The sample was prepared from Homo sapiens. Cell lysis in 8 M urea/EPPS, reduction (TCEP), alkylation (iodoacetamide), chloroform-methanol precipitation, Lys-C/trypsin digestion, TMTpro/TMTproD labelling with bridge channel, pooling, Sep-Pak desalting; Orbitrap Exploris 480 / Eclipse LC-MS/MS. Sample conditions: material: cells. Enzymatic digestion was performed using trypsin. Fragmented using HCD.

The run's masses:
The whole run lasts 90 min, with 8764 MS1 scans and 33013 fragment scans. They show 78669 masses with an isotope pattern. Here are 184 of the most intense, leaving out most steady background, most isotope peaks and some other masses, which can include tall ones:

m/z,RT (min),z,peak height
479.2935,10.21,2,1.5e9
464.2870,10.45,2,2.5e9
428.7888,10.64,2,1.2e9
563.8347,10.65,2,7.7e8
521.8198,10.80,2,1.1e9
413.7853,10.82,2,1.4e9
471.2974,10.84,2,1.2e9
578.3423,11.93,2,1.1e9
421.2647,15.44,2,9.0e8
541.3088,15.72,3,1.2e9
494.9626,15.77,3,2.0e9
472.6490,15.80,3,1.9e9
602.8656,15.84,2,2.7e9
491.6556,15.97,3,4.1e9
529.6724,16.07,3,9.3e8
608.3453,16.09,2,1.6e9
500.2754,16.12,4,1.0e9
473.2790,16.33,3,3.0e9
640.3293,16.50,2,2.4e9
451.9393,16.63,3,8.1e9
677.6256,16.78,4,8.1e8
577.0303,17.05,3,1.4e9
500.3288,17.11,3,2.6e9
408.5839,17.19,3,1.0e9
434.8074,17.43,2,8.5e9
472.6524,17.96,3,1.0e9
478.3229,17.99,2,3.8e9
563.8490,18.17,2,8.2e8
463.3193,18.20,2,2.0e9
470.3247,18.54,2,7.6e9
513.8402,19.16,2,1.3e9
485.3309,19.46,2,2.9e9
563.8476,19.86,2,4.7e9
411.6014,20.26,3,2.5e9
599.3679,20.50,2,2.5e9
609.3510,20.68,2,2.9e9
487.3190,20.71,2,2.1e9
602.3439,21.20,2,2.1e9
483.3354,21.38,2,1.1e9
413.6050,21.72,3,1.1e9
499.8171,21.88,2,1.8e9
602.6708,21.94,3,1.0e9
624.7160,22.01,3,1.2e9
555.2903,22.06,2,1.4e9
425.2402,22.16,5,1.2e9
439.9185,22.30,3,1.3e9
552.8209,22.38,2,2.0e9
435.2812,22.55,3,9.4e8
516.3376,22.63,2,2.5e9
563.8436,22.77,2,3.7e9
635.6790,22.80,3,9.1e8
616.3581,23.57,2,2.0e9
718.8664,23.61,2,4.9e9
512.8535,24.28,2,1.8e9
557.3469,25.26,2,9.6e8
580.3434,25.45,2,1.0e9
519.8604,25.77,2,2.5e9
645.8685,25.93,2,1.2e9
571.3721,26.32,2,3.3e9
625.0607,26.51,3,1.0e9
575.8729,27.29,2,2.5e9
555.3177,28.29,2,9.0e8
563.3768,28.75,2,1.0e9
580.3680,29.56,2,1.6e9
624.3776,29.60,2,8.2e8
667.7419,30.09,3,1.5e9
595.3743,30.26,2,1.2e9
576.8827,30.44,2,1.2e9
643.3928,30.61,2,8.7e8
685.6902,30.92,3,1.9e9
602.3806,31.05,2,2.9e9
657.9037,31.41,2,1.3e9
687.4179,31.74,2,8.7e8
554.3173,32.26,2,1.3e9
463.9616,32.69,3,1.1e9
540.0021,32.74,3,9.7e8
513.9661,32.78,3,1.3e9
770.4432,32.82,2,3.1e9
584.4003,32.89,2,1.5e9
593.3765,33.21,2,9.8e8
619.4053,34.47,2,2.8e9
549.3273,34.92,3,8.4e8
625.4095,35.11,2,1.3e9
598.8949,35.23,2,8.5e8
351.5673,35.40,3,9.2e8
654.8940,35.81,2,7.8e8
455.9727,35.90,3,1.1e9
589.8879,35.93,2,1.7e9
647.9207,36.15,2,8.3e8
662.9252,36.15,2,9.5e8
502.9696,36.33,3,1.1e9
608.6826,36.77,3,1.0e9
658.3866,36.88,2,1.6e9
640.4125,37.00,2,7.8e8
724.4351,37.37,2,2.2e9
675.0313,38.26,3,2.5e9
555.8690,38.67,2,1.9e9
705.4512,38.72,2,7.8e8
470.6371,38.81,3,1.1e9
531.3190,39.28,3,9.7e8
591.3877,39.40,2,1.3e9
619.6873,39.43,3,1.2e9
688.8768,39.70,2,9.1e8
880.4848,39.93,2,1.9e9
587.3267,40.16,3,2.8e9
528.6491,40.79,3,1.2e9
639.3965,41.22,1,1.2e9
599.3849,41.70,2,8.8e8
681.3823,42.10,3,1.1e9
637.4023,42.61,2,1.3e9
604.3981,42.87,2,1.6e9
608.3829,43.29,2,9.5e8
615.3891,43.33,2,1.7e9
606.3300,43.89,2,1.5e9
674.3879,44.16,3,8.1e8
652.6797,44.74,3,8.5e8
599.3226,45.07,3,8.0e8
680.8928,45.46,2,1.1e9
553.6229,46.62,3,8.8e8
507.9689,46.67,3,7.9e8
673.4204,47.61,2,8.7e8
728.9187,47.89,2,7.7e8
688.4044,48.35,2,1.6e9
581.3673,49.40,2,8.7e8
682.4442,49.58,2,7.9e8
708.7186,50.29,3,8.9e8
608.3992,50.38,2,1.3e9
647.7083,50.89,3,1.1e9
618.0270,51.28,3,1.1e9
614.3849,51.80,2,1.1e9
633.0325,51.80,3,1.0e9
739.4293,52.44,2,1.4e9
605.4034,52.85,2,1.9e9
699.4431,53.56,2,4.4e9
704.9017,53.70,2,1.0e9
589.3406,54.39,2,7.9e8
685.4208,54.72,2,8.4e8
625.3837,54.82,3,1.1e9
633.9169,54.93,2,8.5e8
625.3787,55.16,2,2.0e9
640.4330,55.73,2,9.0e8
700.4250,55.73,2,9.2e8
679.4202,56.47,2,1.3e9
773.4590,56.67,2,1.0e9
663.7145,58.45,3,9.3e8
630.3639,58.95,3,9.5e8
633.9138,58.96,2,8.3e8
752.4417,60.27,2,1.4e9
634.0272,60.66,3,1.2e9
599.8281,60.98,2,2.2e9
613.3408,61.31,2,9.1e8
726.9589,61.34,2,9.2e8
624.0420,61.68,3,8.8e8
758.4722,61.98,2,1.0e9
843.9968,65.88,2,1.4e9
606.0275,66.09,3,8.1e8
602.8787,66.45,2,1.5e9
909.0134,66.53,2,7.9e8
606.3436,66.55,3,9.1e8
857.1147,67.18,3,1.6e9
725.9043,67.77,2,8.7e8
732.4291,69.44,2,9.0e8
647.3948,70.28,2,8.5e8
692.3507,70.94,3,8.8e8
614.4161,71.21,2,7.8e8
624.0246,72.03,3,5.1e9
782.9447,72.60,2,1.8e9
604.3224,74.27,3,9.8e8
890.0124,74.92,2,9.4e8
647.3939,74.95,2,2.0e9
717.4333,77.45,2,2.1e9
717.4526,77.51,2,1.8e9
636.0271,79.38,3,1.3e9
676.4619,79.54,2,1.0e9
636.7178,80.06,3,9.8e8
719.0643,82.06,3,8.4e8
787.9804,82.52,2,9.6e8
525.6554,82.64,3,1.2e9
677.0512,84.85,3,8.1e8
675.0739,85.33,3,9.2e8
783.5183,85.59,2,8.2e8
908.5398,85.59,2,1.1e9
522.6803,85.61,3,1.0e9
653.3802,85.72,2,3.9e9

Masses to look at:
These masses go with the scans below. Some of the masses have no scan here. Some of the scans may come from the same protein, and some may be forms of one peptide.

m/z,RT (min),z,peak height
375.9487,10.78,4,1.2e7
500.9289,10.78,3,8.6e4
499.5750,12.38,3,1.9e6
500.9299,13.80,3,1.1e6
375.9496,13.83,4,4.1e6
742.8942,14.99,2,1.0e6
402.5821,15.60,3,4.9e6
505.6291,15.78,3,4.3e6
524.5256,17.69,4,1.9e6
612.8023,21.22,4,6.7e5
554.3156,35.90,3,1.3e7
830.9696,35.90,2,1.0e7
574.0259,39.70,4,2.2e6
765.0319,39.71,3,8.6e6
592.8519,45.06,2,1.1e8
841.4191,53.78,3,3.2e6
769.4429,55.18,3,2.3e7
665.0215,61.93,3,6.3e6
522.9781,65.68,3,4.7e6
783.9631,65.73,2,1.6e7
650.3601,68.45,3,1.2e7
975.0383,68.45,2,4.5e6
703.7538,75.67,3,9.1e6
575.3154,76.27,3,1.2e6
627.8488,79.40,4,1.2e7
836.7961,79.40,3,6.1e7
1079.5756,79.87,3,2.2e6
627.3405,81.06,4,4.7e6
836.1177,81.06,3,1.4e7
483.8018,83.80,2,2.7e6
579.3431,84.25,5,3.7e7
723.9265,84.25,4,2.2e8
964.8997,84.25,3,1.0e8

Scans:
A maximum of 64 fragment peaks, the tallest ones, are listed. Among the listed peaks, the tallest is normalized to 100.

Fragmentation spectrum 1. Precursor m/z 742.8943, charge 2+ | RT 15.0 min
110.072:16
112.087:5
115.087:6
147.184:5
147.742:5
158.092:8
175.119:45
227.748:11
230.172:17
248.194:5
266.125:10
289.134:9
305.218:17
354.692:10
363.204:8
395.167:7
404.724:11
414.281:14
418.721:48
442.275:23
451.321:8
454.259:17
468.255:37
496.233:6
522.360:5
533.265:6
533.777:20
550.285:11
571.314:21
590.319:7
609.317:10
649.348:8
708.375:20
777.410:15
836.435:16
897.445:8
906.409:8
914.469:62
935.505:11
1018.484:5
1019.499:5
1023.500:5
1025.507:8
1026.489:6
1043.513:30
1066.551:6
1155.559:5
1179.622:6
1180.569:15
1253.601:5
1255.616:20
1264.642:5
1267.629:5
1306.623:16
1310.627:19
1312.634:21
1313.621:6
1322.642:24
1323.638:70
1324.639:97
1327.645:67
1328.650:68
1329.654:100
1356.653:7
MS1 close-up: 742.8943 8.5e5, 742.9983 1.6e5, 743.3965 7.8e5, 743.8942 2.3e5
Peaks accounted for: y1+ = 175.119; y4+ = 550.285; y5+ = 649.348; y6+ = 777.410; y7+ = 914.469; y8+ = 1043.513; b1+ = 442.275; b2+ = 571.314; b3+ = 708.375; b4+ = 836.435; b4++ = 418.721; b5+ = 935.505; b5++ = 468.255; b6+ = 1066.551; b6++ = 533.777; b7+ = 1179.622; b7++ = 590.319; y1-NH3+ = 158.092; y2-NH3+ = 289.134; y4-NH3+ = 533.265; y7-NH3+ = 897.445; y8-H2O+ = 1025.507; y8-NH3+ = 1026.489; a1+ = 414.281; internal EHQ = 395.167; internal HQVM = 496.233; H immonium = 110.072; R-NH3 immonium = 112.087
Leading candidate: [TMTpro]-HEHQVMLMR [secure]

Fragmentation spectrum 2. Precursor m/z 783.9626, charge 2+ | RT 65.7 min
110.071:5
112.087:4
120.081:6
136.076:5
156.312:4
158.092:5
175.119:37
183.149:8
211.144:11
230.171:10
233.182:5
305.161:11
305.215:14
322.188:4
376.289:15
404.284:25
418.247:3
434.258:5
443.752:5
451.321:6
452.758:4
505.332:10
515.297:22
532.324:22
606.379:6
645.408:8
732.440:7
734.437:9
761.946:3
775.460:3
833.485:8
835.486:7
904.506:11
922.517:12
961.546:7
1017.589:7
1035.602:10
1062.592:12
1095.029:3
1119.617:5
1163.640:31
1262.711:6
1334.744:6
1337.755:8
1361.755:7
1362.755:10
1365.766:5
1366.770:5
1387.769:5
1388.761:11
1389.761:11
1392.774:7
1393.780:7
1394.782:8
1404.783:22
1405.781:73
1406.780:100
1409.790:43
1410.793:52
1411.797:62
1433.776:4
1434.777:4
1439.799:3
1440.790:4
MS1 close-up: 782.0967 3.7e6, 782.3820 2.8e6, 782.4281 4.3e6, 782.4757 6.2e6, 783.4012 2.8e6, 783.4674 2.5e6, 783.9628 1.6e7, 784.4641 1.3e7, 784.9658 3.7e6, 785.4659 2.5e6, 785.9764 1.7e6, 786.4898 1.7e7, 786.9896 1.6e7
Peaks accounted for: y1+ = 175.119; y2+ = 322.188; y4+ = 532.324; y5+ = 645.408; y6+ = 732.440; y7+ = 833.485; y8+ = 961.546; y9+ = 1062.592; y10+ = 1163.640; b1+ = 404.284; b2+ = 505.332; b3+ = 606.379; b4+ = 734.437; b5+ = 835.486; b6+ = 922.517; b7+ = 1035.602; y1-NH3+ = 158.092; y2-NH3+ = 305.161; y3-NH3+ = 418.247; y4-NH3+ = 515.297; b6-H2O+ = 904.506; b7-H2O+ = 1017.589; a1+ = 376.289; R-NH3 immonium = 112.087; F immonium = 120.081; tag ion = 305.215
Leading candidate: [TMTpro]-VTTQTSLPLFR [secure]

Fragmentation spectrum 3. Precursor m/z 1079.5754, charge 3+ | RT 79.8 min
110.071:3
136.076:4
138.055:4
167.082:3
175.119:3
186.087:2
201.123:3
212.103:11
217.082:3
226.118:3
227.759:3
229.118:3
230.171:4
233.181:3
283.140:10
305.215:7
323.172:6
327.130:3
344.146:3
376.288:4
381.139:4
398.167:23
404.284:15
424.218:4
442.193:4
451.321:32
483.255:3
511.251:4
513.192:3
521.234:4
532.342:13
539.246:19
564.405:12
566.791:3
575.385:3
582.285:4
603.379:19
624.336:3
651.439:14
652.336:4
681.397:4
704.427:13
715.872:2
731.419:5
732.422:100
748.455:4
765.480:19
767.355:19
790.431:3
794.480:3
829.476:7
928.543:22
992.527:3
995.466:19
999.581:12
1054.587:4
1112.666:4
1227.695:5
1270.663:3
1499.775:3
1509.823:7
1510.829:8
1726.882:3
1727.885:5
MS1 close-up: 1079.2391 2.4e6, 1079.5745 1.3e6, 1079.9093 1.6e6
Peaks accounted for: y1+ = 451.321; y2+ = 564.405; y3+ = 651.439; y4+ = 765.480; y5+ = 928.543; y6+ = 999.581; y7+ = 1112.666; y8+ = 1227.695; y11+ = 1509.823; b1+ = 404.284; b2+ = 532.342; b3+ = 603.379; b4+ = 732.422; b5+ = 829.476; b7+ = 1054.587; b9+ = 1270.663; b13+ = 1726.882; y4-NH3+ = 748.455; a1+ = 376.288; a3+ = 575.385; a4+ = 704.427; internal NA = 186.087; internal SL = 201.123; internal PN = 212.103; internal TD = 217.082; internal PQ = 226.118; internal DI = 229.118; internal PNA = 283.140; internal PPQ = 323.172; internal DPN = 327.130; internal DID = 344.146; internal DPNA = 398.167; internal PPQT = 424.218; internal PQTD = 442.193; internal PNADL = 511.251; internal PPQTD = 539.246; internal PNADLA = 582.285; Y immonium = 136.076; tag ion = 305.215; y11+ isotope = 1510.829; b13+ isotope = 1727.885
Leading candidate: [TMTpro]-VQAEPPQTDIDLDPNADLAYNSLK[TMTpro] at M+1 [secure]

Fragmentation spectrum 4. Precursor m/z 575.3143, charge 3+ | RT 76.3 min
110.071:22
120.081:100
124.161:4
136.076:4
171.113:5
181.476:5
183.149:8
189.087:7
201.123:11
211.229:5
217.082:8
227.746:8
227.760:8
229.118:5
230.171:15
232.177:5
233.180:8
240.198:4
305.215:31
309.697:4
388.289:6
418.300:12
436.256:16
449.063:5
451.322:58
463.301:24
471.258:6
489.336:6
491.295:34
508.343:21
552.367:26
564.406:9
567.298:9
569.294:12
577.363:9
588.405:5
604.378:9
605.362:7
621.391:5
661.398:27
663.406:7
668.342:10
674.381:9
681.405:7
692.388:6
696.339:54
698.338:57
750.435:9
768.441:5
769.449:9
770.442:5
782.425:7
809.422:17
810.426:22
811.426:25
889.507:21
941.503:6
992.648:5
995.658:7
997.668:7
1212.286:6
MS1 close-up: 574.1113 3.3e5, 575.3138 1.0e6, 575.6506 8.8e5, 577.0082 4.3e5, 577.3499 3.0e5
Peaks accounted for: y1+ = 451.322; y2+ = 552.367; y3+ = 681.405; y4+ = 768.441; b1+ = 436.256; b2+ = 567.298; b3+ = 696.339; b4+ = 809.422; y3-H2O+ = 663.406; y4-H2O+ = 750.435; a3+ = 668.342; F immonium = 120.081; tag ion = 305.215
Leading candidate: [TMTpro]-MMEIFSETK[TMTpro] [secure]

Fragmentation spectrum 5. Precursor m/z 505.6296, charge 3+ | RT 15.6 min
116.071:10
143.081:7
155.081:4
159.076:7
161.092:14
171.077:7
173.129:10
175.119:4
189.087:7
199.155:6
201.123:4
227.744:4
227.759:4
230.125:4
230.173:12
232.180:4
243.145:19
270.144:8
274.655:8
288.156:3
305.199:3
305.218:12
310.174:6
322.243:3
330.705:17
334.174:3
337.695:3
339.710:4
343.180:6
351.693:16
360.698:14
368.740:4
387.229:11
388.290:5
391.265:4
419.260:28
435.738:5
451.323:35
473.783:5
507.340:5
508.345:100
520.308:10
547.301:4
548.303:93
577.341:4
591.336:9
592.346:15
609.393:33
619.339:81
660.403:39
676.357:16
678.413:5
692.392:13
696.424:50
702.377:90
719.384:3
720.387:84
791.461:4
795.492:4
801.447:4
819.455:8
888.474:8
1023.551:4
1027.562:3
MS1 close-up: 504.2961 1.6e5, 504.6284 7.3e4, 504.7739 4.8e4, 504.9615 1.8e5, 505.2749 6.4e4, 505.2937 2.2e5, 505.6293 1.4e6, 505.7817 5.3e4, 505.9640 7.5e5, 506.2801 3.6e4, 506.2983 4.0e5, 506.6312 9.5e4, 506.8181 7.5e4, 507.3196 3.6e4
Peaks accounted for: y1+ = 451.323; y2+ = 508.345; y3+ = 609.393; y3++ = 305.199; y4+ = 696.424; y5+ = 795.492; b1+ = 419.260; b2+ = 548.303; b3+ = 619.339; b4+ = 720.387; b5+ = 819.455; y4-H2O+ = 678.413; y4-H2O++ = 339.710; b4-H2O+ = 702.377; b5-H2O+ = 801.447; b6-H2O+ = 888.474; a1+ = 391.265; a2+ = 520.308; a4+ = 692.392; a5+ = 791.461; internal TG = 159.076; internal ST-CO = 161.092; internal ST-H2O = 171.077; internal TV-CO = 173.129; internal ST = 189.087; internal TV = 201.123; internal TVS-H2O = 270.144; internal TVS = 288.156; tag ion = 305.218
Leading candidate: [TMTpro]-NEATVSTGK[TMTpro] [secure]

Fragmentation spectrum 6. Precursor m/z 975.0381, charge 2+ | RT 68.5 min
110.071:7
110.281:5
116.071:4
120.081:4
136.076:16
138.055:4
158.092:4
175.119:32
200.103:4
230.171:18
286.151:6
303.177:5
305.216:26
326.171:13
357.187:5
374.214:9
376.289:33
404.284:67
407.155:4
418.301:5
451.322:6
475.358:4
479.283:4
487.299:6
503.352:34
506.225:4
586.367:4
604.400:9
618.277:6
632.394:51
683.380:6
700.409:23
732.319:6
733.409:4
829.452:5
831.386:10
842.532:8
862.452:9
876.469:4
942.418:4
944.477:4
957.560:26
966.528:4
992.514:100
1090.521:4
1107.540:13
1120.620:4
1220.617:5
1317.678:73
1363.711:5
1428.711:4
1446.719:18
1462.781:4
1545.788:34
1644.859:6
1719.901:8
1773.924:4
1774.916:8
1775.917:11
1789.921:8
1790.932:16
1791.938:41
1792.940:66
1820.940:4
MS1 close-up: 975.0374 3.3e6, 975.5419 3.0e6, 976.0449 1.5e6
Peaks accounted for: y1+ = 175.119; y2+ = 303.177; y3+ = 374.214; y4+ = 487.299; y5+ = 586.367; y6+ = 700.409; y7+ = 829.452; y8+ = 992.514; y9+ = 1107.540; y10+ = 1220.617; y11+ = 1317.678; y12+ = 1446.719; y13+ = 1545.788; b1+ = 404.284; b2+ = 503.352; b3+ = 632.394; b5+ = 842.532; b6+ = 957.560; b7+ = 1120.620; b9+ = 1363.711; b10+ = 1462.781; y1-NH3+ = 158.092; y2-NH3+ = 286.151; y3-NH3+ = 357.187; y6-NH3+ = 683.380; y9-NH3+ = 1090.521; y12-H2O+ = 1428.711; a1+ = 376.289; a2+ = 475.358; a3+ = 604.400; precursor-NH3++ = 966.528; internal AQ = 200.103; internal VEP = 326.171; internal YEN = 407.155; internal YENV = 506.225; internal PLDYE = 618.277; internal PLDYEN = 732.319; Y immonium = 136.076; tag ion = 305.216
Leading candidate: [TMTpro]-VVEPLDYENVIAQR [secure]

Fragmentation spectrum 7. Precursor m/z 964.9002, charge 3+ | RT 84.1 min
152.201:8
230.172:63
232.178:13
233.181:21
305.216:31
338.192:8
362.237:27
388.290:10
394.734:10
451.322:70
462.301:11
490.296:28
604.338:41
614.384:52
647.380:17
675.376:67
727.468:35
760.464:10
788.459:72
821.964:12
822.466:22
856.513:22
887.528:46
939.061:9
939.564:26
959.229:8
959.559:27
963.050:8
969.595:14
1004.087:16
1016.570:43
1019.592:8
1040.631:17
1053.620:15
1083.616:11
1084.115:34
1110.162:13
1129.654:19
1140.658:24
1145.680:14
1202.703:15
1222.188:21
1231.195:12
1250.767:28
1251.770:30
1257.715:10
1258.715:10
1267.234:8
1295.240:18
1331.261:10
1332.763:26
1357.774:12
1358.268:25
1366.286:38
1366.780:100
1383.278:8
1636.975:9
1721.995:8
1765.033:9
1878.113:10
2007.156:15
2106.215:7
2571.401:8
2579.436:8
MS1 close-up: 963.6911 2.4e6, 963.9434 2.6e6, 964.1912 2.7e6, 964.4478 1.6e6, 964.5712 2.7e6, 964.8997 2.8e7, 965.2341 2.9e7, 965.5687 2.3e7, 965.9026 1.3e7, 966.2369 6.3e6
Peaks accounted for: y1+ = 451.322; y2+ = 614.384; y3+ = 727.468; y4+ = 856.513; y5+ = 969.595; y6+ = 1040.631; y8+ = 1250.767; y13++ = 939.061; b1+ = 362.237; b2+ = 490.296; b3+ = 604.338; b4+ = 675.376; b5+ = 788.459; b6+ = 887.528; b7+ = 1016.570; b8+ = 1129.654; b9+ = 1257.715; b12++ = 821.964; b17++ = 1083.616; a2+ = 462.301; a4+ = 647.380; a5+ = 760.464; precursor-NH3+++ = 959.229; tag ion = 305.216; b12++ isotope = 822.466; precursor-NH3+++ isotope = 959.559; y8+ isotope = 1251.770; b9+ isotope = 1258.715
Leading candidate: [TMTpro]-GQNALVELQTQRPIALELYK[TMTpro] [secure]

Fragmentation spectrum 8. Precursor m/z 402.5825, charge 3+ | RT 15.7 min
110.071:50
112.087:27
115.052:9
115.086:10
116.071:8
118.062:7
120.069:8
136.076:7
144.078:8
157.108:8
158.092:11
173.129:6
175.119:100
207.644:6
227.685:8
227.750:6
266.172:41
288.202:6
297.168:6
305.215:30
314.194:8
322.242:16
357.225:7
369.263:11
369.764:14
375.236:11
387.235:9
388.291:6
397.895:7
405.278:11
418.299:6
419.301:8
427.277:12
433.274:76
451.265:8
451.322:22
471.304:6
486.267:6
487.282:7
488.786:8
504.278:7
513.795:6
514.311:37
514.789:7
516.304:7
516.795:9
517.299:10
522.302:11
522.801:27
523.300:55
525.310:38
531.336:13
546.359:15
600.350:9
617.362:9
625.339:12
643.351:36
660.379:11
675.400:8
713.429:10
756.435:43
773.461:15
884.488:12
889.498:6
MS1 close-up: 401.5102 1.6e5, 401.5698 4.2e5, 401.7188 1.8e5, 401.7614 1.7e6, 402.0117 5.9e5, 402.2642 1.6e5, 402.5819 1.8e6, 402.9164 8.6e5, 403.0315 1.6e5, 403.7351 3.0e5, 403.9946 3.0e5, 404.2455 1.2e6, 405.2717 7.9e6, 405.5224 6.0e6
Peaks accounted for: y1+ = 175.119; y4+ = 531.336; y4++ = 266.172; y5+ = 660.379; y6+ = 773.461; y6++ = 387.235; b1+ = 433.274; b2+ = 546.359; b3+ = 675.400; y1-H2O+ = 157.108; y1-NH3+ = 158.092; y2-NH3+ = 314.194; y3-NH3+ = 427.277; y4-NH3+ = 514.311; y5-NH3+ = 643.351; y6-NH3+ = 756.435; a1+ = 405.278; internal SLR = 357.225; internal ESLR = 486.267; R-NH3 immonium = 112.087; tag ion = 305.215
Leading candidate: [TMTpro]-QLESLRR [probable]

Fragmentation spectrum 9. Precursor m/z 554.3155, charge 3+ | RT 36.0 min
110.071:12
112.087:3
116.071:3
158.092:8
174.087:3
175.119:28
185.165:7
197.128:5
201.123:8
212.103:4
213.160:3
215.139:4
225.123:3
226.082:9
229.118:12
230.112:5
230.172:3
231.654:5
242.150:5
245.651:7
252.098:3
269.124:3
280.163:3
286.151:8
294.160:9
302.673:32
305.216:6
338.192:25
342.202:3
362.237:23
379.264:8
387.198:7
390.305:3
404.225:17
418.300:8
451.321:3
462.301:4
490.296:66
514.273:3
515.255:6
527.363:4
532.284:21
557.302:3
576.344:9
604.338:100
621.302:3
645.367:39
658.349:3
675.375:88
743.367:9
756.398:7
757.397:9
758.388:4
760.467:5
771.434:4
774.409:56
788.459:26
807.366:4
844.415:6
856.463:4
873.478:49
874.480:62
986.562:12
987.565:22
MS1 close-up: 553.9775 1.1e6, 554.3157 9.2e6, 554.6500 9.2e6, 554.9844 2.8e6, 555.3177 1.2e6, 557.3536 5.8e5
Against scan 7, the neutral mass is about 1231.75 Da lighter. Recurring here: scan 7's b1+, b2+, b3+, b4+ and b5+.
Peaks accounted for: y1+ = 175.119; y3+ = 404.225; y4+ = 532.284; y5+ = 645.367; y6+ = 774.409; y7+ = 873.478; y8+ = 986.562; b1+ = 362.237; b2+ = 490.296; b3+ = 604.338; b4+ = 675.375; b5+ = 788.459; y1-NH3+ = 158.092; y2-NH3+ = 286.151; y3-NH3+ = 387.198; y4-H2O+ = 514.273; y4-NH3+ = 515.255; y6-H2O+ = 756.398; b4-NH3+ = 658.349; b5-NH3+ = 771.434; a2+ = 462.301; a3+ = 576.344; a5+ = 760.467; internal LV-CO = 185.165; internal VE-CO = 201.123; internal QT-H2O = 212.103; internal LV = 213.160; internal VE = 229.118; internal QT = 230.112; internal LQ = 242.150; internal LVE = 342.202; R-NH3 immonium = 112.087; tag ion = 305.216
Leading candidate: [TMTpro]-GQNALVELQTQR [secure]

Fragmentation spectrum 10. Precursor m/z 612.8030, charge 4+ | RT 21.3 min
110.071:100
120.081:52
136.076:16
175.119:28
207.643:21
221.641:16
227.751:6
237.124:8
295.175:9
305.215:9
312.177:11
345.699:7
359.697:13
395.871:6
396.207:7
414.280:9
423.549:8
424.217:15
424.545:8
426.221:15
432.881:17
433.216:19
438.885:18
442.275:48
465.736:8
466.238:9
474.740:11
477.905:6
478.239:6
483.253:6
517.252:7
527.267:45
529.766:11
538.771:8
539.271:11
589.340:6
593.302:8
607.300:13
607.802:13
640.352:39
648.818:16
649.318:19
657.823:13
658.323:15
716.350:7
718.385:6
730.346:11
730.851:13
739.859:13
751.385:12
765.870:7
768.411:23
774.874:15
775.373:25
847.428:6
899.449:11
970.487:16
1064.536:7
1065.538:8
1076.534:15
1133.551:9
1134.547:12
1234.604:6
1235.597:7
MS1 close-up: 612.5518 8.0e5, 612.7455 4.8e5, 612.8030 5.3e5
Peaks accounted for: y1+ = 175.119; y2+ = 312.177; y3+ = 426.221; y4+ = 527.267; y5+ = 640.352; y6+ = 768.411; y7+ = 899.449; y8+ = 970.487; y9+ = 1133.551; y10+ = 1234.604; b1+ = 442.275; b1++ = 221.641; b2+ = 589.340; b2++ = 295.175; b3+ = 718.385; b3++ = 359.697; b4+ = 847.428; b4++ = 424.217; b5++ = 474.740; b6+ = 1076.534; b6++ = 538.771; b7++ = 607.300; b8++ = 657.823; b8+++ = 438.885; b10++ = 774.874; y6-NH3+ = 751.385; b5-H2O++ = 465.736; b6-H2O++ = 529.766; b8-H2O++ = 648.818; b9-H2O++ = 730.346; b10-H2O++ = 765.870; a1+ = 414.280; internal LTNH = 466.238; H immonium = 110.071; F immonium = 120.081; Y immonium = 136.076; tag ion = 305.215; b6++ isotope = 539.271; b7++ isotope = 607.802; b8-H2O++ isotope = 649.318; b8++ isotope = 658.323; b9-H2O++ isotope = 730.851; b10++ isotope = 775.373; y9+ isotope = 1134.547; y10+ isotope = 1235.597
Leading candidate: [TMTpro]-HFEETQHTYAMQLTNHR at M+1 [secure]

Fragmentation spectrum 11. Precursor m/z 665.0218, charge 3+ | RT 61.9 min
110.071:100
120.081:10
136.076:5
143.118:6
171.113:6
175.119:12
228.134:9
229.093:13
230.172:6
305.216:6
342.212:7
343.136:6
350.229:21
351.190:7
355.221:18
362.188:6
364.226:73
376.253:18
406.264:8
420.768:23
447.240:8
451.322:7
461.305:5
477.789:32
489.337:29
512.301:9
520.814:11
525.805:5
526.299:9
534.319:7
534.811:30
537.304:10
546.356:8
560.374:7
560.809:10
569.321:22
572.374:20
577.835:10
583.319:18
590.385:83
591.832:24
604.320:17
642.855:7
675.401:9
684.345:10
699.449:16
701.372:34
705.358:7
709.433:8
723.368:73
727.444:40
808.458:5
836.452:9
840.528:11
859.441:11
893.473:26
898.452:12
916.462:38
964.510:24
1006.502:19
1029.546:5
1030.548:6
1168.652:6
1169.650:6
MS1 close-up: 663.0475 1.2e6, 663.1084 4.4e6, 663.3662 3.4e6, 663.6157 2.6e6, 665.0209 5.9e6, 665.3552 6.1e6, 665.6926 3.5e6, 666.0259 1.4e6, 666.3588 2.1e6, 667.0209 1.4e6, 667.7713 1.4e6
Peaks accounted for: y1+ = 175.119; y5+ = 604.320; y6+ = 701.372; y6++ = 351.190; y8+ = 859.441; y9+ = 916.462; y10+ = 1029.546; b1+ = 406.264; b2+ = 537.304; b4+ = 723.368; b5+ = 836.452; b6+ = 893.473; b7+ = 964.510; y6-NH3+ = 684.345; y9-H2O+ = 898.452; b4-H2O+ = 705.358; a5+ = 808.458; internal GIG = 228.134; F immonium = 120.081; tag ion = 305.216; y10+ isotope = 1030.548
Leading candidate: [TMTpro]-TMEGIGAIGGTPPAFNR [secure]

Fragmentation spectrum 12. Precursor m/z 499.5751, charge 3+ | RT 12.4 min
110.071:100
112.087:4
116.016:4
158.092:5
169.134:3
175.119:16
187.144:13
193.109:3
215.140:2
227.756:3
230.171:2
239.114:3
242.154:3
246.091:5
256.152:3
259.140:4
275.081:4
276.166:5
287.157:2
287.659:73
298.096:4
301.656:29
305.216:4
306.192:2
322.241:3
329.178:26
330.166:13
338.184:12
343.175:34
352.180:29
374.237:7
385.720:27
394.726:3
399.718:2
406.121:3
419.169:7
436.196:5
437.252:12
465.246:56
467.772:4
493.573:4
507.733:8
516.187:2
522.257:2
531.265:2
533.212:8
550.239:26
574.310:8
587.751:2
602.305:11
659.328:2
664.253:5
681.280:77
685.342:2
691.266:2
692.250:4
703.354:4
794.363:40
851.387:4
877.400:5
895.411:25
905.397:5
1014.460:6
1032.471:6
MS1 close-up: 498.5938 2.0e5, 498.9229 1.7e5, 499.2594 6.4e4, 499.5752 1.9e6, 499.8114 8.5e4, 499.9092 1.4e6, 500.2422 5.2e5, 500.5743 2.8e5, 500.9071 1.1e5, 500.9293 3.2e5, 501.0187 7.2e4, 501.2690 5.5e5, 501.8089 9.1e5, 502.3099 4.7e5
Peaks accounted for: y1+ = 175.119; y2+ = 276.166; y3+ = 436.196; y4+ = 550.239; y5+ = 681.280; y6+ = 794.363; y7+ = 895.411; y8+ = 1032.471; b1+ = 465.246; b2+ = 602.305; b2++ = 301.656; b3+ = 703.354; b3++ = 352.180; b6++ = 531.265; y1-NH3+ = 158.092; y2-NH3+ = 259.140; y3-NH3+ = 419.169; y4-NH3+ = 533.212; y5-NH3+ = 664.253; y7-H2O+ = 877.400; y8-H2O+ = 1014.460; y8-H2O++ = 507.733; b3-H2O+ = 685.342; b3-H2O++ = 343.175; b4-H2O++ = 399.718; b6-H2O++ = 522.257; a1+ = 437.252; a2+ = 574.310; precursor-H2O+++ = 493.573; internal TI-CO = 187.144; internal TI = 215.140; internal HT = 239.114; internal MN = 246.091; internal NC[Carbamidomethyl] = 275.081; internal MNC[Carbamidomethyl] = 406.121; H immonium = 110.071; R-NH3 immonium = 112.087; tag ion = 305.216
Leading candidate: [TMTpro]-C[Carbamidomethyl]HTIMNC[Carbamidomethyl]TR [secure]

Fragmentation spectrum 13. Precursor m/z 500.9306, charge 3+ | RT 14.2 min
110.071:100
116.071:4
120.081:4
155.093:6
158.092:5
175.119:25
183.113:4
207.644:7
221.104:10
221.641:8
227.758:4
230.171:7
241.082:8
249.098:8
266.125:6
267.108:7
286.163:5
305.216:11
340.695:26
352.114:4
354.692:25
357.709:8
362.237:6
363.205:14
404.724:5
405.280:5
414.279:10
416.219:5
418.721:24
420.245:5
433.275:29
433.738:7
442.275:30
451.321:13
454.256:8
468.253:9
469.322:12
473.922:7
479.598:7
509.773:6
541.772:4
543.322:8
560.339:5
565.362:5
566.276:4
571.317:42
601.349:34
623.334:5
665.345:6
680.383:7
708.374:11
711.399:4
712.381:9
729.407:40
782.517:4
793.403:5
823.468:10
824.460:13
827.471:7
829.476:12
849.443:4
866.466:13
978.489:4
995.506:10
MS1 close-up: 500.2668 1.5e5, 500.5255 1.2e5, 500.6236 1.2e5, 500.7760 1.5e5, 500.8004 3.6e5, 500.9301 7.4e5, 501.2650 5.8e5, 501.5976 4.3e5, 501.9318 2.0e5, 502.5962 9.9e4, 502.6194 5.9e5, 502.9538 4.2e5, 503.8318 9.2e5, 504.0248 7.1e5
Against scan 1, this peptide measures about 16.00 Da heavier. The peaks in common include that scan's b1+, b2+, b3+, b4++, b5++ and y1+. Shifted by that mass, divided by the ion's charge: that scan's b6++ to 541.772, y4+ to 566.276, y5+ to 665.345, y6+ to 793.403.
Peaks accounted for: y1+ = 175.119; y4+ = 566.276; y5+ = 665.345; y6+ = 793.403; b1+ = 442.275; b1++ = 221.641; b2+ = 571.317; b2++ = 286.163; b3+ = 708.374; b3++ = 354.692; b4++ = 418.721; b5++ = 468.253; b6++ = 541.772; y1-NH3+ = 158.092; y5-CH4SO+ = 601.349; y6-CH4SO+ = 729.407; y7-CH4SO+ = 866.466; y8-CH4SO+ = 995.506; a1+ = 414.279; a2+ = 543.322; a3+ = 680.383; precursor-CH4SO+++ = 479.598; internal EH-H2O = 249.098; internal HQ = 266.125; internal EH = 267.108; H immonium = 110.071; tag ion = 305.216
Leading candidate: [TMTpro]-HEHQVM[Oxidation]LMR [probable]; [TMTpro]-HEHQVMLM[Oxidation]R [outside chance]
Same sequence; the site is what is uncertain.

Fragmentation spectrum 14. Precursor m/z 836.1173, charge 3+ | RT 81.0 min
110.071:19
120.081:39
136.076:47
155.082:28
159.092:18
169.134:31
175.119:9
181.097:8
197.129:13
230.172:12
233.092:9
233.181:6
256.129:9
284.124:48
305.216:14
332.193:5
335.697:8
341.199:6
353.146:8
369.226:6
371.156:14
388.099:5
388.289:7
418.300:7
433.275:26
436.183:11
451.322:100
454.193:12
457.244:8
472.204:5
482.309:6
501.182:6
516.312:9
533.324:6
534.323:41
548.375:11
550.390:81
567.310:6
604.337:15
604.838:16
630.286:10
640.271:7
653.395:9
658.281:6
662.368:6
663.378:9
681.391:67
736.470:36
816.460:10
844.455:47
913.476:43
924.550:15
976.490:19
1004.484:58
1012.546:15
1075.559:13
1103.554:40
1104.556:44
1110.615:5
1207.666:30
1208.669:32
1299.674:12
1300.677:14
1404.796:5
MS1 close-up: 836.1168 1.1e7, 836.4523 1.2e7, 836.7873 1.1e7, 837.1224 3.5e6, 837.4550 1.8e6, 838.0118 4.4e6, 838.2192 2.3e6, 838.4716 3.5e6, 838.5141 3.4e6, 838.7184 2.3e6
Peaks accounted for: y1+ = 451.322; y2+ = 550.390; y3+ = 736.470; y5+ = 924.550; y7+ = 1110.615; y8+ = 1207.666; y8++ = 604.337; y13++ = 913.476; b1+ = 433.275; b2+ = 534.323; b3+ = 681.391; b4+ = 844.455; b5+ = 1004.484; b6+ = 1103.554; b8+ = 1299.674; b2-H2O+ = 516.312; b3-H2O+ = 663.378; a3+ = 653.395; a4+ = 816.460; a5+ = 976.490; a6+ = 1075.559; internal PG = 155.082; internal VP-CO = 169.134; internal VP = 197.129; internal PGE = 284.124; internal PGES = 371.156; internal PGEST = 472.204; internal PGESTW = 658.281; F immonium = 120.081; Y immonium = 136.076; W immonium = 159.092; tag ion = 305.216; y8++ isotope = 604.838; b6+ isotope = 1104.556; y8+ isotope = 1208.669; b8+ isotope = 1300.677
Leading candidate: [TMTpro]-QTFYC[Carbamidomethyl]VPVPGESTWVK[TMTpro] [secure]

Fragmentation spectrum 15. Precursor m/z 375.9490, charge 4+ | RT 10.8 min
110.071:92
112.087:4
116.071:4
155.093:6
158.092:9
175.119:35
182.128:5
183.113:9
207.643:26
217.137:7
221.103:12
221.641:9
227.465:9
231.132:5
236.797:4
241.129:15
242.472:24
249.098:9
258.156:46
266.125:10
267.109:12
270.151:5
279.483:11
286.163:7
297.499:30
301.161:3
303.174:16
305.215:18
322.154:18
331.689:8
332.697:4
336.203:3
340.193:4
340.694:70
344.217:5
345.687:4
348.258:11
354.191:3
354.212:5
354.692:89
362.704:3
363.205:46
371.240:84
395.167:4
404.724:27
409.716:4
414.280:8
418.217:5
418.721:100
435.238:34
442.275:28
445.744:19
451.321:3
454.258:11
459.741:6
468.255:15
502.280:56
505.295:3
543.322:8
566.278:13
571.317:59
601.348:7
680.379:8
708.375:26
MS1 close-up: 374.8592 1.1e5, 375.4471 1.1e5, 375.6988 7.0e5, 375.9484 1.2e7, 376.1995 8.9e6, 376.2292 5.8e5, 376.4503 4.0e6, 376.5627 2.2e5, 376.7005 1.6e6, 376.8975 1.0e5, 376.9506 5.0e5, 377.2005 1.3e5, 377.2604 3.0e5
The same neutral mass as scan 13, at another charge, but 3 min earlier. A modification may sit on another residue here, which would move the fragments between the two sites. Shared peaks include scan 13's b2+, b2++, b3+, b3++, b4++, b5++, y1+ and y4+.
Peaks accounted for: y1+ = 175.119; y2+ = 322.154; y3+ = 435.238; y4+ = 566.278; b1+ = 442.275; b1++ = 221.641; b2+ = 571.317; b2++ = 286.163; b3+ = 708.375; b3++ = 354.692; b3+++ = 236.797; b4++ = 418.721; b4+++ = 279.483; b5++ = 468.255; y1-NH3+ = 158.092; y2-CH4SO+ = 258.156; y3-CH4SO+ = 371.240; y4-CH4SO+ = 502.280; y5-CH4SO+ = 601.348; b3-H2O++ = 345.687; b4-H2O++ = 409.716; b5-NH3++ = 459.741; a1+ = 414.280; a2+ = 543.322; a3+ = 680.379; internal EH-H2O = 249.098; internal HQ = 266.125; internal EH = 267.109; internal EHQ = 395.167; H immonium = 110.071; R-NH3 immonium = 112.087; tag ion = 305.215
Leading candidate: [TMTpro]-HEHQVMLM[Oxidation]R [secure]

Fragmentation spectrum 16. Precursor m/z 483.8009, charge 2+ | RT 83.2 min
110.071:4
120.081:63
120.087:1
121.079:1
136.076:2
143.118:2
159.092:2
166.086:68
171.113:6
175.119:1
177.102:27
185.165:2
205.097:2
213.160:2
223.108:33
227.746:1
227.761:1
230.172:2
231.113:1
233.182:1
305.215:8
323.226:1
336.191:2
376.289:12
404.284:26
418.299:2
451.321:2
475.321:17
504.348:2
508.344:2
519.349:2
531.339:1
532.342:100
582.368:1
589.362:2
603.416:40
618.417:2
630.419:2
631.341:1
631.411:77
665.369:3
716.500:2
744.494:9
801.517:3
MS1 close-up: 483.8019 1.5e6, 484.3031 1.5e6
Peaks accounted for: y1+ = 166.086; y2+ = 223.108; y3+ = 336.191; b1+ = 404.284; b2+ = 475.321; b3+ = 532.342; b4+ = 631.411; b5+ = 744.494; b6+ = 801.517; y2-H2O+ = 205.097; a1+ = 376.289; a3+ = 504.348; a4+ = 603.416; a5+ = 716.500; internal LG-CO = 143.118; internal LG = 171.113; internal VL-CO = 185.165; internal VL = 213.160; F immonium = 120.081; tag ion = 305.215
Leading candidate: [TMTpro]-VAGVLGF [secure]

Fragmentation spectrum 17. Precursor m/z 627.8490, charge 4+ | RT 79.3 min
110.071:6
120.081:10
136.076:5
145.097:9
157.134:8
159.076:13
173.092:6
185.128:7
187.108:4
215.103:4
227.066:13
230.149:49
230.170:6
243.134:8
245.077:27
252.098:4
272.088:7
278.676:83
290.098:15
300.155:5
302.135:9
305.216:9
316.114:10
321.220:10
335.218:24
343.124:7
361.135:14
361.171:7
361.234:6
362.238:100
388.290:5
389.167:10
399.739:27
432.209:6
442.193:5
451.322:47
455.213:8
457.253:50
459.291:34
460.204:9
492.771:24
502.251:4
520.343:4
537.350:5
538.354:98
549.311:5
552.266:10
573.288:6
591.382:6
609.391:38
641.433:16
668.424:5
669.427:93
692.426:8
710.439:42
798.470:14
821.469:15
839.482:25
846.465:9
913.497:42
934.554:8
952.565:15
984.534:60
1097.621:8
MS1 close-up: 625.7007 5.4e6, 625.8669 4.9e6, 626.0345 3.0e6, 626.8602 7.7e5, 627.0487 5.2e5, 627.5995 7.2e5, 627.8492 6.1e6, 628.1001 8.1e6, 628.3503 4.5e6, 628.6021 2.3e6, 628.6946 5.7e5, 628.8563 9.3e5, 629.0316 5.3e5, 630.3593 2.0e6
Peaks accounted for: y1+ = 451.322; y2+ = 538.354; y3+ = 609.391; y4+ = 710.439; y5+ = 839.482; y6+ = 952.565; b1+ = 362.238; b2+ = 459.291; b4+ = 669.427; b5+ = 798.470; b6+ = 913.497; b7+ = 984.534; b8+ = 1097.621; y2-H2O+ = 520.343; y3-H2O+ = 591.382; y4-H2O+ = 692.426; y5-H2O+ = 821.469; y6-H2O+ = 934.554; a4+ = 641.433; internal TA-CO = 145.097; internal AI-CO = 157.134; internal AS = 159.076; internal TA = 173.092; internal AI = 185.128; internal DV-CO = 187.108; internal DV = 215.103; internal ED-H2O = 227.066; internal IE = 243.134; internal ED = 245.077; internal SSD-H2O = 272.088; internal SSD = 290.098; internal DAI = 300.155; internal SDV = 302.135; internal EDA = 316.114; internal ASSD = 361.135; internal SSDV = 389.167; internal PIED = 455.213; internal PPIED = 552.266; tag ion = 305.216
Leading candidate: [TMTpro]-GPPIEDAIASSDVLETASK[TMTpro] [secure]

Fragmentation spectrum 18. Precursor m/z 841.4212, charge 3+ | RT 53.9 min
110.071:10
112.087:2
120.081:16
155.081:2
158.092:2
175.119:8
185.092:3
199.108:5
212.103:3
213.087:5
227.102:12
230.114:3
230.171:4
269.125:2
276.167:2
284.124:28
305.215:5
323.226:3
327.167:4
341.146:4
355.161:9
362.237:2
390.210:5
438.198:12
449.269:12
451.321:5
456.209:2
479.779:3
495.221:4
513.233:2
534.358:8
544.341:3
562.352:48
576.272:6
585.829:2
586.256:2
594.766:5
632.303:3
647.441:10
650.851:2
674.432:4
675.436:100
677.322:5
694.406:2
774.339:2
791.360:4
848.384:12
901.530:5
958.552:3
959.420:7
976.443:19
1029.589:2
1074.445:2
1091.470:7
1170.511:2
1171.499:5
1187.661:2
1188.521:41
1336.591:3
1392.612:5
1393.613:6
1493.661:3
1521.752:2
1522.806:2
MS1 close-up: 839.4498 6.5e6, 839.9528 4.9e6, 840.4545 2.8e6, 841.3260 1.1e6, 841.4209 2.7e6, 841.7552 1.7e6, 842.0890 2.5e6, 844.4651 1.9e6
Peaks accounted for: y1+ = 175.119; y2+ = 276.167; y3+ = 390.210; y5+ = 576.272; y6+ = 677.322; y7+ = 791.360; y8+ = 848.384; y9+ = 976.443; y10+ = 1091.470; y11+ = 1188.521; y11++ = 594.766; y13+ = 1392.612; y14+ = 1493.661; b1+ = 362.237; b2+ = 449.269; b3+ = 562.352; b4+ = 675.436; b6+ = 901.530; b7+ = 958.552; b8+ = 1029.589; b10+ = 1187.661; y1-NH3+ = 158.092; y7-NH3+ = 774.339; y9-NH3+ = 959.420; y10-NH3+ = 1074.445; y11-H2O+ = 1170.511; y11-NH3+ = 1171.499; y11-NH3++ = 586.256; b3-H2O+ = 544.341; a3+ = 534.358; a4+ = 647.441; internal PD-CO = 185.092; internal PE-CO = 199.108; internal GAT-H2O = 212.103; internal PD = 213.087; internal PE = 227.102; internal GAT = 230.114; internal PEG = 284.124; internal PDQ = 341.146; internal PEGA = 355.161; internal PEGAT = 456.209; internal PEGATG = 513.233; R-NH3 immonium = 112.087; F immonium = 120.081; tag ion = 305.215; y13+ isotope = 1393.613
Leading candidate: [TMTpro]-GSLIPEGATGFPDQGNTGENTR [secure]

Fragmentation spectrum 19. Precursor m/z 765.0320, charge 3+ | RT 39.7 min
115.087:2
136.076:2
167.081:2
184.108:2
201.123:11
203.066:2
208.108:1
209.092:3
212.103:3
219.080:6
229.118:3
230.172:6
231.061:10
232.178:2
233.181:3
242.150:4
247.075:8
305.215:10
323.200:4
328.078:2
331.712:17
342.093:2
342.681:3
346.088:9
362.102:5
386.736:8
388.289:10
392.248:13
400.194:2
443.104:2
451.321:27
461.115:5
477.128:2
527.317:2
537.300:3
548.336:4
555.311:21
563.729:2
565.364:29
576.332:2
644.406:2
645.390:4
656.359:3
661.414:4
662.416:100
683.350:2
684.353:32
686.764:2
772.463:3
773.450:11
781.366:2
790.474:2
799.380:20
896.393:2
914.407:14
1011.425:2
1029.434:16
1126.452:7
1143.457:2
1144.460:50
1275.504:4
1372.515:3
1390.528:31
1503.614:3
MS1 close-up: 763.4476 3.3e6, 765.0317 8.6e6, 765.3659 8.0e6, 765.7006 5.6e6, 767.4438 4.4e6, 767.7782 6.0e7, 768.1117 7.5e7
Peaks accounted for: y1+ = 451.321; y2+ = 565.364; y3+ = 662.416; y3++ = 331.712; y4+ = 790.474; b1+ = 392.248; b2+ = 555.311; b3+ = 684.353; b4+ = 799.380; b5+ = 914.407; b6+ = 1029.434; b7+ = 1144.460; b8+ = 1275.504; b9+ = 1390.528; b10+ = 1503.614; y2-NH3+ = 548.336; y3-H2O+ = 644.406; y3-NH3+ = 645.390; y3-NH3++ = 323.200; y4-H2O+ = 772.463; y4-NH3+ = 773.450; b2-H2O+ = 537.300; b4-H2O+ = 781.366; b5-H2O+ = 896.393; b6-H2O+ = 1011.425; b7-H2O+ = 1126.452; b9-H2O+ = 1372.515; a2+ = 527.317; a3+ = 656.359; internal PN-CO = 184.108; internal DL-CO = 201.123; internal DD-CO = 203.066; internal PN = 212.103; internal DM-CO = 219.080; internal DL = 229.118; internal DD = 231.061; internal LQ = 242.150; internal DM = 247.075; internal DDD = 346.088; internal DDM = 362.102; internal DDDD = 461.115; internal DDDM = 477.128; Y immonium = 136.076; tag ion = 305.215
Leading candidate: [TMTpro]-SYEDDDDMDLQPNK[TMTpro] [secure]

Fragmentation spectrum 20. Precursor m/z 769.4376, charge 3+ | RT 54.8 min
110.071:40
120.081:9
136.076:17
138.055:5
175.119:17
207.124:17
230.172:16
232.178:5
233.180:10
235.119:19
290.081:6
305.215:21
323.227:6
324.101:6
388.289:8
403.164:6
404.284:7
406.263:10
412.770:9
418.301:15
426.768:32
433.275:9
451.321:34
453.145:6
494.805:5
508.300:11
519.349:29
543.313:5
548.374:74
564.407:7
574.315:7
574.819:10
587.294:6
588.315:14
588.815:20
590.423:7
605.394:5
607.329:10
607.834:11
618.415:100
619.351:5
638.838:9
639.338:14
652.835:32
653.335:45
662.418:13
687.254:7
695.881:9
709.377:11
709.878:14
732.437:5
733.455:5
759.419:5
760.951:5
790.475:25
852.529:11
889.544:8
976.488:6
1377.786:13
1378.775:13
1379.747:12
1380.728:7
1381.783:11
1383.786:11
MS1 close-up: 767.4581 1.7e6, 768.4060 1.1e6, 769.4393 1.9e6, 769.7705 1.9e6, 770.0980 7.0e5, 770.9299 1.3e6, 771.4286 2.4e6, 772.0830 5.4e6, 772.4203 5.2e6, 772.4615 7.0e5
Peaks accounted for: y1+ = 451.321; y2+ = 548.374; y3+ = 662.418; y4+ = 733.455; y5+ = 790.475; y6+ = 889.544; b1+ = 406.263; b2+ = 519.349; b3+ = 618.415; b5+ = 852.529; b5++ = 426.768; b6++ = 508.300; b7++ = 588.315; b8++ = 652.835; b9++ = 709.377; a3+ = 590.423; internal PH-CO = 207.124; internal PH = 235.119; internal C[Carbamidomethyl]E = 290.081; internal YC[Carbamidomethyl] = 324.101; internal C[Carbamidomethyl]EL = 403.164; internal YC[Carbamidomethyl]E = 453.145; internal PHYC[Carbamidomethyl]E = 687.254; H immonium = 110.071; Y immonium = 136.076; tag ion = 305.215; b7++ isotope = 588.815; b8++ isotope = 653.335; b9++ isotope = 709.878
Leading candidate: [TMTpro]-TLVPHYC[Carbamidomethyl]ELVGANPK[TMTpro] [secure]

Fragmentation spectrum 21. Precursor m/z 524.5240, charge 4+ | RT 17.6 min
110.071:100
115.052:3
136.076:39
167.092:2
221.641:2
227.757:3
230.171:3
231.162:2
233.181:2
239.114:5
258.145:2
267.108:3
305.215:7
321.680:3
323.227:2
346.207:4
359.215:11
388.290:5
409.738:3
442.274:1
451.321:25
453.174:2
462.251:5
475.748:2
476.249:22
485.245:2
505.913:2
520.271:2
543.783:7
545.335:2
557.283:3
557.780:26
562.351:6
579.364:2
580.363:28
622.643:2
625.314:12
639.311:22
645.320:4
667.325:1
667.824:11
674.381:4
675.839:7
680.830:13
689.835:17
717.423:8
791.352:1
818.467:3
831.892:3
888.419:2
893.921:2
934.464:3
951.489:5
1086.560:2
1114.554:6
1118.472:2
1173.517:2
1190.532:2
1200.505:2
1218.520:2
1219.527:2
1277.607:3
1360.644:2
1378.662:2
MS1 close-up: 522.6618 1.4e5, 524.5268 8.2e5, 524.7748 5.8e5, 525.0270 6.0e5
Peaks accounted for: y1+ = 451.321; y2+ = 580.363; y3+ = 717.423; y3++ = 359.215; y4+ = 818.467; y4++ = 409.738; b1++ = 231.162; b3++ = 346.207; b5+ = 951.489; b5++ = 476.249; b6+ = 1114.554; b6++ = 557.780; b7+ = 1277.607; b7++ = 639.311; b8+ = 1378.662; b8++ = 689.835; b9+++ = 505.913; y2-H2O+ = 562.351; b2-NH3+ = 545.335; b3-NH3+ = 674.381; b5-NH3+ = 934.464; b8-H2O+ = 1360.644; b8-H2O++ = 680.830; a6+ = 1086.560; precursor-NH3++++ = 520.271; internal TH = 239.114; internal HE = 267.108; H immonium = 110.071; Y immonium = 136.076; tag ion = 305.215
Leading candidate: [TMTpro]-RTEMEYYTHEK[TMTpro] [secure]

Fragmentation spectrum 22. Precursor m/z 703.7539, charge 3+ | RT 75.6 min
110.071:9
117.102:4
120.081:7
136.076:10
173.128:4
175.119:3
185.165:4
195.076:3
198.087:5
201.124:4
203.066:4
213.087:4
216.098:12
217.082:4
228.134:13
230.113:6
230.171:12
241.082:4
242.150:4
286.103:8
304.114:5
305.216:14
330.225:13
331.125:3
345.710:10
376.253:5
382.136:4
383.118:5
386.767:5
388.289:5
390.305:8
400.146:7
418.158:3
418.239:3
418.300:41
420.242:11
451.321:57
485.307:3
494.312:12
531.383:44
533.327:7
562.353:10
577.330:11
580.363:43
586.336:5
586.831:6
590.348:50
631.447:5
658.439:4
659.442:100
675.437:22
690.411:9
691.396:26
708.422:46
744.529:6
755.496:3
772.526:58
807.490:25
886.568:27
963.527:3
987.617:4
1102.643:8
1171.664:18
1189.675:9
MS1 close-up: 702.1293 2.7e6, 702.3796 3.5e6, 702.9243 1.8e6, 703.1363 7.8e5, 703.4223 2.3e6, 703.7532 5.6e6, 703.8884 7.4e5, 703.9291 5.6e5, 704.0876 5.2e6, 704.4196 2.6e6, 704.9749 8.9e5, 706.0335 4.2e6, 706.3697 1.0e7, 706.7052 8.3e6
Peaks accounted for: y1+ = 451.321; y2+ = 580.363; y3+ = 708.422; y4+ = 807.490; b1+ = 418.300; b2+ = 531.383; b3+ = 659.442; b4+ = 772.526; b5+ = 886.568; b6+ = 987.617; b7+ = 1102.643; b8+ = 1189.675; y2-H2O+ = 562.353; y3-H2O+ = 690.411; y3-NH3+ = 691.396; y3-H2O++ = 345.710; b4-NH3+ = 755.496; b8-H2O+ = 1171.664; a1+ = 390.305; a3+ = 631.447; a4+ = 744.529; internal SL-CO = 173.128; internal NT-H2O = 198.087; internal SL = 201.124; internal DS = 203.066; internal NT = 216.098; internal TD = 217.082; internal IN = 228.134; internal IQ = 242.150; internal TDS-H2O = 286.103; internal TDS = 304.114; internal NTD = 331.125; internal NTDS = 418.158; tag ion = 305.216
Leading candidate: [TMTpro]-IIQINTDSLVQEK[TMTpro] [secure]

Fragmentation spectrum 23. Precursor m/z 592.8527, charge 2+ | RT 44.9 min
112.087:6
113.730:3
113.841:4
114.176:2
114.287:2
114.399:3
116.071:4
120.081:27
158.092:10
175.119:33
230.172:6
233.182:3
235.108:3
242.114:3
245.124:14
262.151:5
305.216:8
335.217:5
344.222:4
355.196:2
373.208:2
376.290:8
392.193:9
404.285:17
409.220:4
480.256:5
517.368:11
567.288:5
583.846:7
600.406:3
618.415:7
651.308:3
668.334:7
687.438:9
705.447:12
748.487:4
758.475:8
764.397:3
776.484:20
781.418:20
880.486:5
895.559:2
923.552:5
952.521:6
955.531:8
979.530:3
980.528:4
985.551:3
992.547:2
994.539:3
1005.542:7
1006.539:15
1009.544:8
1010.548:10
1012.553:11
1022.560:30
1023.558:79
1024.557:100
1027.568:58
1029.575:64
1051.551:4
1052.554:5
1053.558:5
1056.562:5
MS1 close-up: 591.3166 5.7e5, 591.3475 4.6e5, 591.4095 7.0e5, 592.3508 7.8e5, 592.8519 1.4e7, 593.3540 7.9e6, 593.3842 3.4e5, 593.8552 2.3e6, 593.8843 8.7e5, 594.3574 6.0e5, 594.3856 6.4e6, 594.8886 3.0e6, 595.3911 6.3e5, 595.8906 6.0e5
Peaks accounted for: y1+ = 175.119; y2+ = 262.151; y3+ = 409.220; y4+ = 480.256; y5+ = 567.288; y6+ = 668.334; y7+ = 781.418; b1+ = 404.285; b2+ = 517.368; b3+ = 618.415; b4+ = 705.447; b5+ = 776.484; b6+ = 923.552; y1-NH3+ = 158.092; y2-NH3+ = 245.124; y3-NH3+ = 392.193; y6-NH3+ = 651.308; y7-NH3+ = 764.397; b3-H2O+ = 600.406; b4-H2O+ = 687.438; b5-H2O+ = 758.475; a1+ = 376.290; a5+ = 748.487; a6+ = 895.559; precursor-H2O++ = 583.846; internal LTSA = 373.208; R-NH3 immonium = 112.087; F immonium = 120.081; tag ion = 305.216
Leading candidate: [TMTpro]-VLTSAFSR [secure]

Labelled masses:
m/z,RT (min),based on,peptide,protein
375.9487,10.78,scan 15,[TMTpro]-HEHQVMLM[Oxidation]R,NONO
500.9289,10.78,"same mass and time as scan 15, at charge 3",[TMTpro]-HEHQVMLM[Oxidation]R,NONO
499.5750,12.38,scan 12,[TMTpro]-C[Carbamidomethyl]HTIMNC[Carbamidomethyl]TR,SDHB
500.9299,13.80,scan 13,[TMTpro]-HEHQVM[Oxidation]LMR (site uncertain),NONO
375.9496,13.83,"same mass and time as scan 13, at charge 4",[TMTpro]-HEHQVM[Oxidation]LMR (site uncertain),NONO
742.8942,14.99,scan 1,[TMTpro]-HEHQVMLMR,NONO
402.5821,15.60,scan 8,[TMTpro]-QLESLRR,MCMBP
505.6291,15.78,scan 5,[TMTpro]-NEATVSTGK[TMTpro],HBS1L
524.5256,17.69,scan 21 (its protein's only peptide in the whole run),[TMTpro]-RTEMEYYTHEK[TMTpro],LRIF1 (rests on one peptide)
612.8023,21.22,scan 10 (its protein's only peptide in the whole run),[TMTpro]-HFEETQHTYAMQLTNHR at M+1,BRAP (rests on one peptide)
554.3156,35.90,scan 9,[TMTpro]-GQNALVELQTQR,HBS1L
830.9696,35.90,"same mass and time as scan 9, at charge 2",[TMTpro]-GQNALVELQTQR,HBS1L
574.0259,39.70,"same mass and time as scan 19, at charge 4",[TMTpro]-SYEDDDDMDLQPNK[TMTpro],MCMBP
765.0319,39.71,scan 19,[TMTpro]-SYEDDDDMDLQPNK[TMTpro],MCMBP
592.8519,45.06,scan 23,[TMTpro]-VLTSAFSR,SCYL1
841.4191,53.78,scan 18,[TMTpro]-GSLIPEGATGFPDQGNTGENTR,DOCK11
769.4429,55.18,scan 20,[TMTpro]-TLVPHYC[Carbamidomethyl]ELVGANPK[TMTpro],SCYL1
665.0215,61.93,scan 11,[TMTpro]-TMEGIGAIGGTPPAFNR,NONO
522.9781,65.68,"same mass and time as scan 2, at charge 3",[TMTpro]-VTTQTSLPLFR,SNX1
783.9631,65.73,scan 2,[TMTpro]-VTTQTSLPLFR,SNX1
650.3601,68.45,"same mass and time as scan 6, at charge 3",[TMTpro]-VVEPLDYENVIAQR,DOCK11
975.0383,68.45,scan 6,[TMTpro]-VVEPLDYENVIAQR,DOCK11
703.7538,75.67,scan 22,[TMTpro]-IIQINTDSLVQEK[TMTpro],DOCK11
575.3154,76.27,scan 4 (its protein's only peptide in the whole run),[TMTpro]-MMEIFSETK[TMTpro],MND1 (rests on one peptide)
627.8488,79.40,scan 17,[TMTpro]-GPPIEDAIASSDVLETASK[TMTpro],HBS1L
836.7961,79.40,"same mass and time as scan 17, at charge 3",[TMTpro]-GPPIEDAIASSDVLETASK[TMTpro],HBS1L
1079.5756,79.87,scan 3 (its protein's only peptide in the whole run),[TMTpro]-VQAEPPQTDIDLDPNADLAYNSLK[TMTpro] at M+1,MYO5B (rests on one peptide)
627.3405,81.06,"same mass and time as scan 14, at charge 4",[TMTpro]-QTFYC[Carbamidomethyl]VPVPGESTWVK[TMTpro],MCMBP
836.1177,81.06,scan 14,[TMTpro]-QTFYC[Carbamidomethyl]VPVPGESTWVK[TMTpro],MCMBP
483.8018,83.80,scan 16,[TMTpro]-VAGVLGF,SCYL1
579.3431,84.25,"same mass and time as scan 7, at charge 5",[TMTpro]-GQNALVELQTQRPIALELYK[TMTpro],HBS1L
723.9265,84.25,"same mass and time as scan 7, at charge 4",[TMTpro]-GQNALVELQTQRPIALELYK[TMTpro],HBS1L
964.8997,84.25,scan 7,[TMTpro]-GQNALVELQTQRPIALELYK[TMTpro],HBS1L

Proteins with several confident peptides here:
- Scans 1, 11, 13 and 15: 2 peptides of Non-POU domain-containing octamer-binding protein (NONO, Q15233). These scans cover residues 305-313 and 440-456 of its 471 residues.
- Scans 5, 7, 9 and 17: 4 peptides of HBS1-like protein (HBS1L, Q9Y450). These scans cover residues 132-140, 196-214 and 638-657 of its 684 residues.
- Scans 6, 18 and 22: 3 peptides of Dedicator of cytokinesis protein 11 (DOCK11, Q5JSL3). These scans cover residues 39-52, 270-282 and 1239-1260 of its 2073 residues.
- Scans 8, 14 and 19: 3 peptides of Mini-chromosome maintenance complex-binding protein (MCMBP, Q9BTE3). These scans cover residues 127-142, 167-180 and 622-628 of its 642 residues.
- Scans 16, 20 and 23: 3 peptides of N-terminal kinase-like protein (SCYL1, Q96KG9). These scans cover residues 235-249, 467-474 and 485-491 of its 808 residues.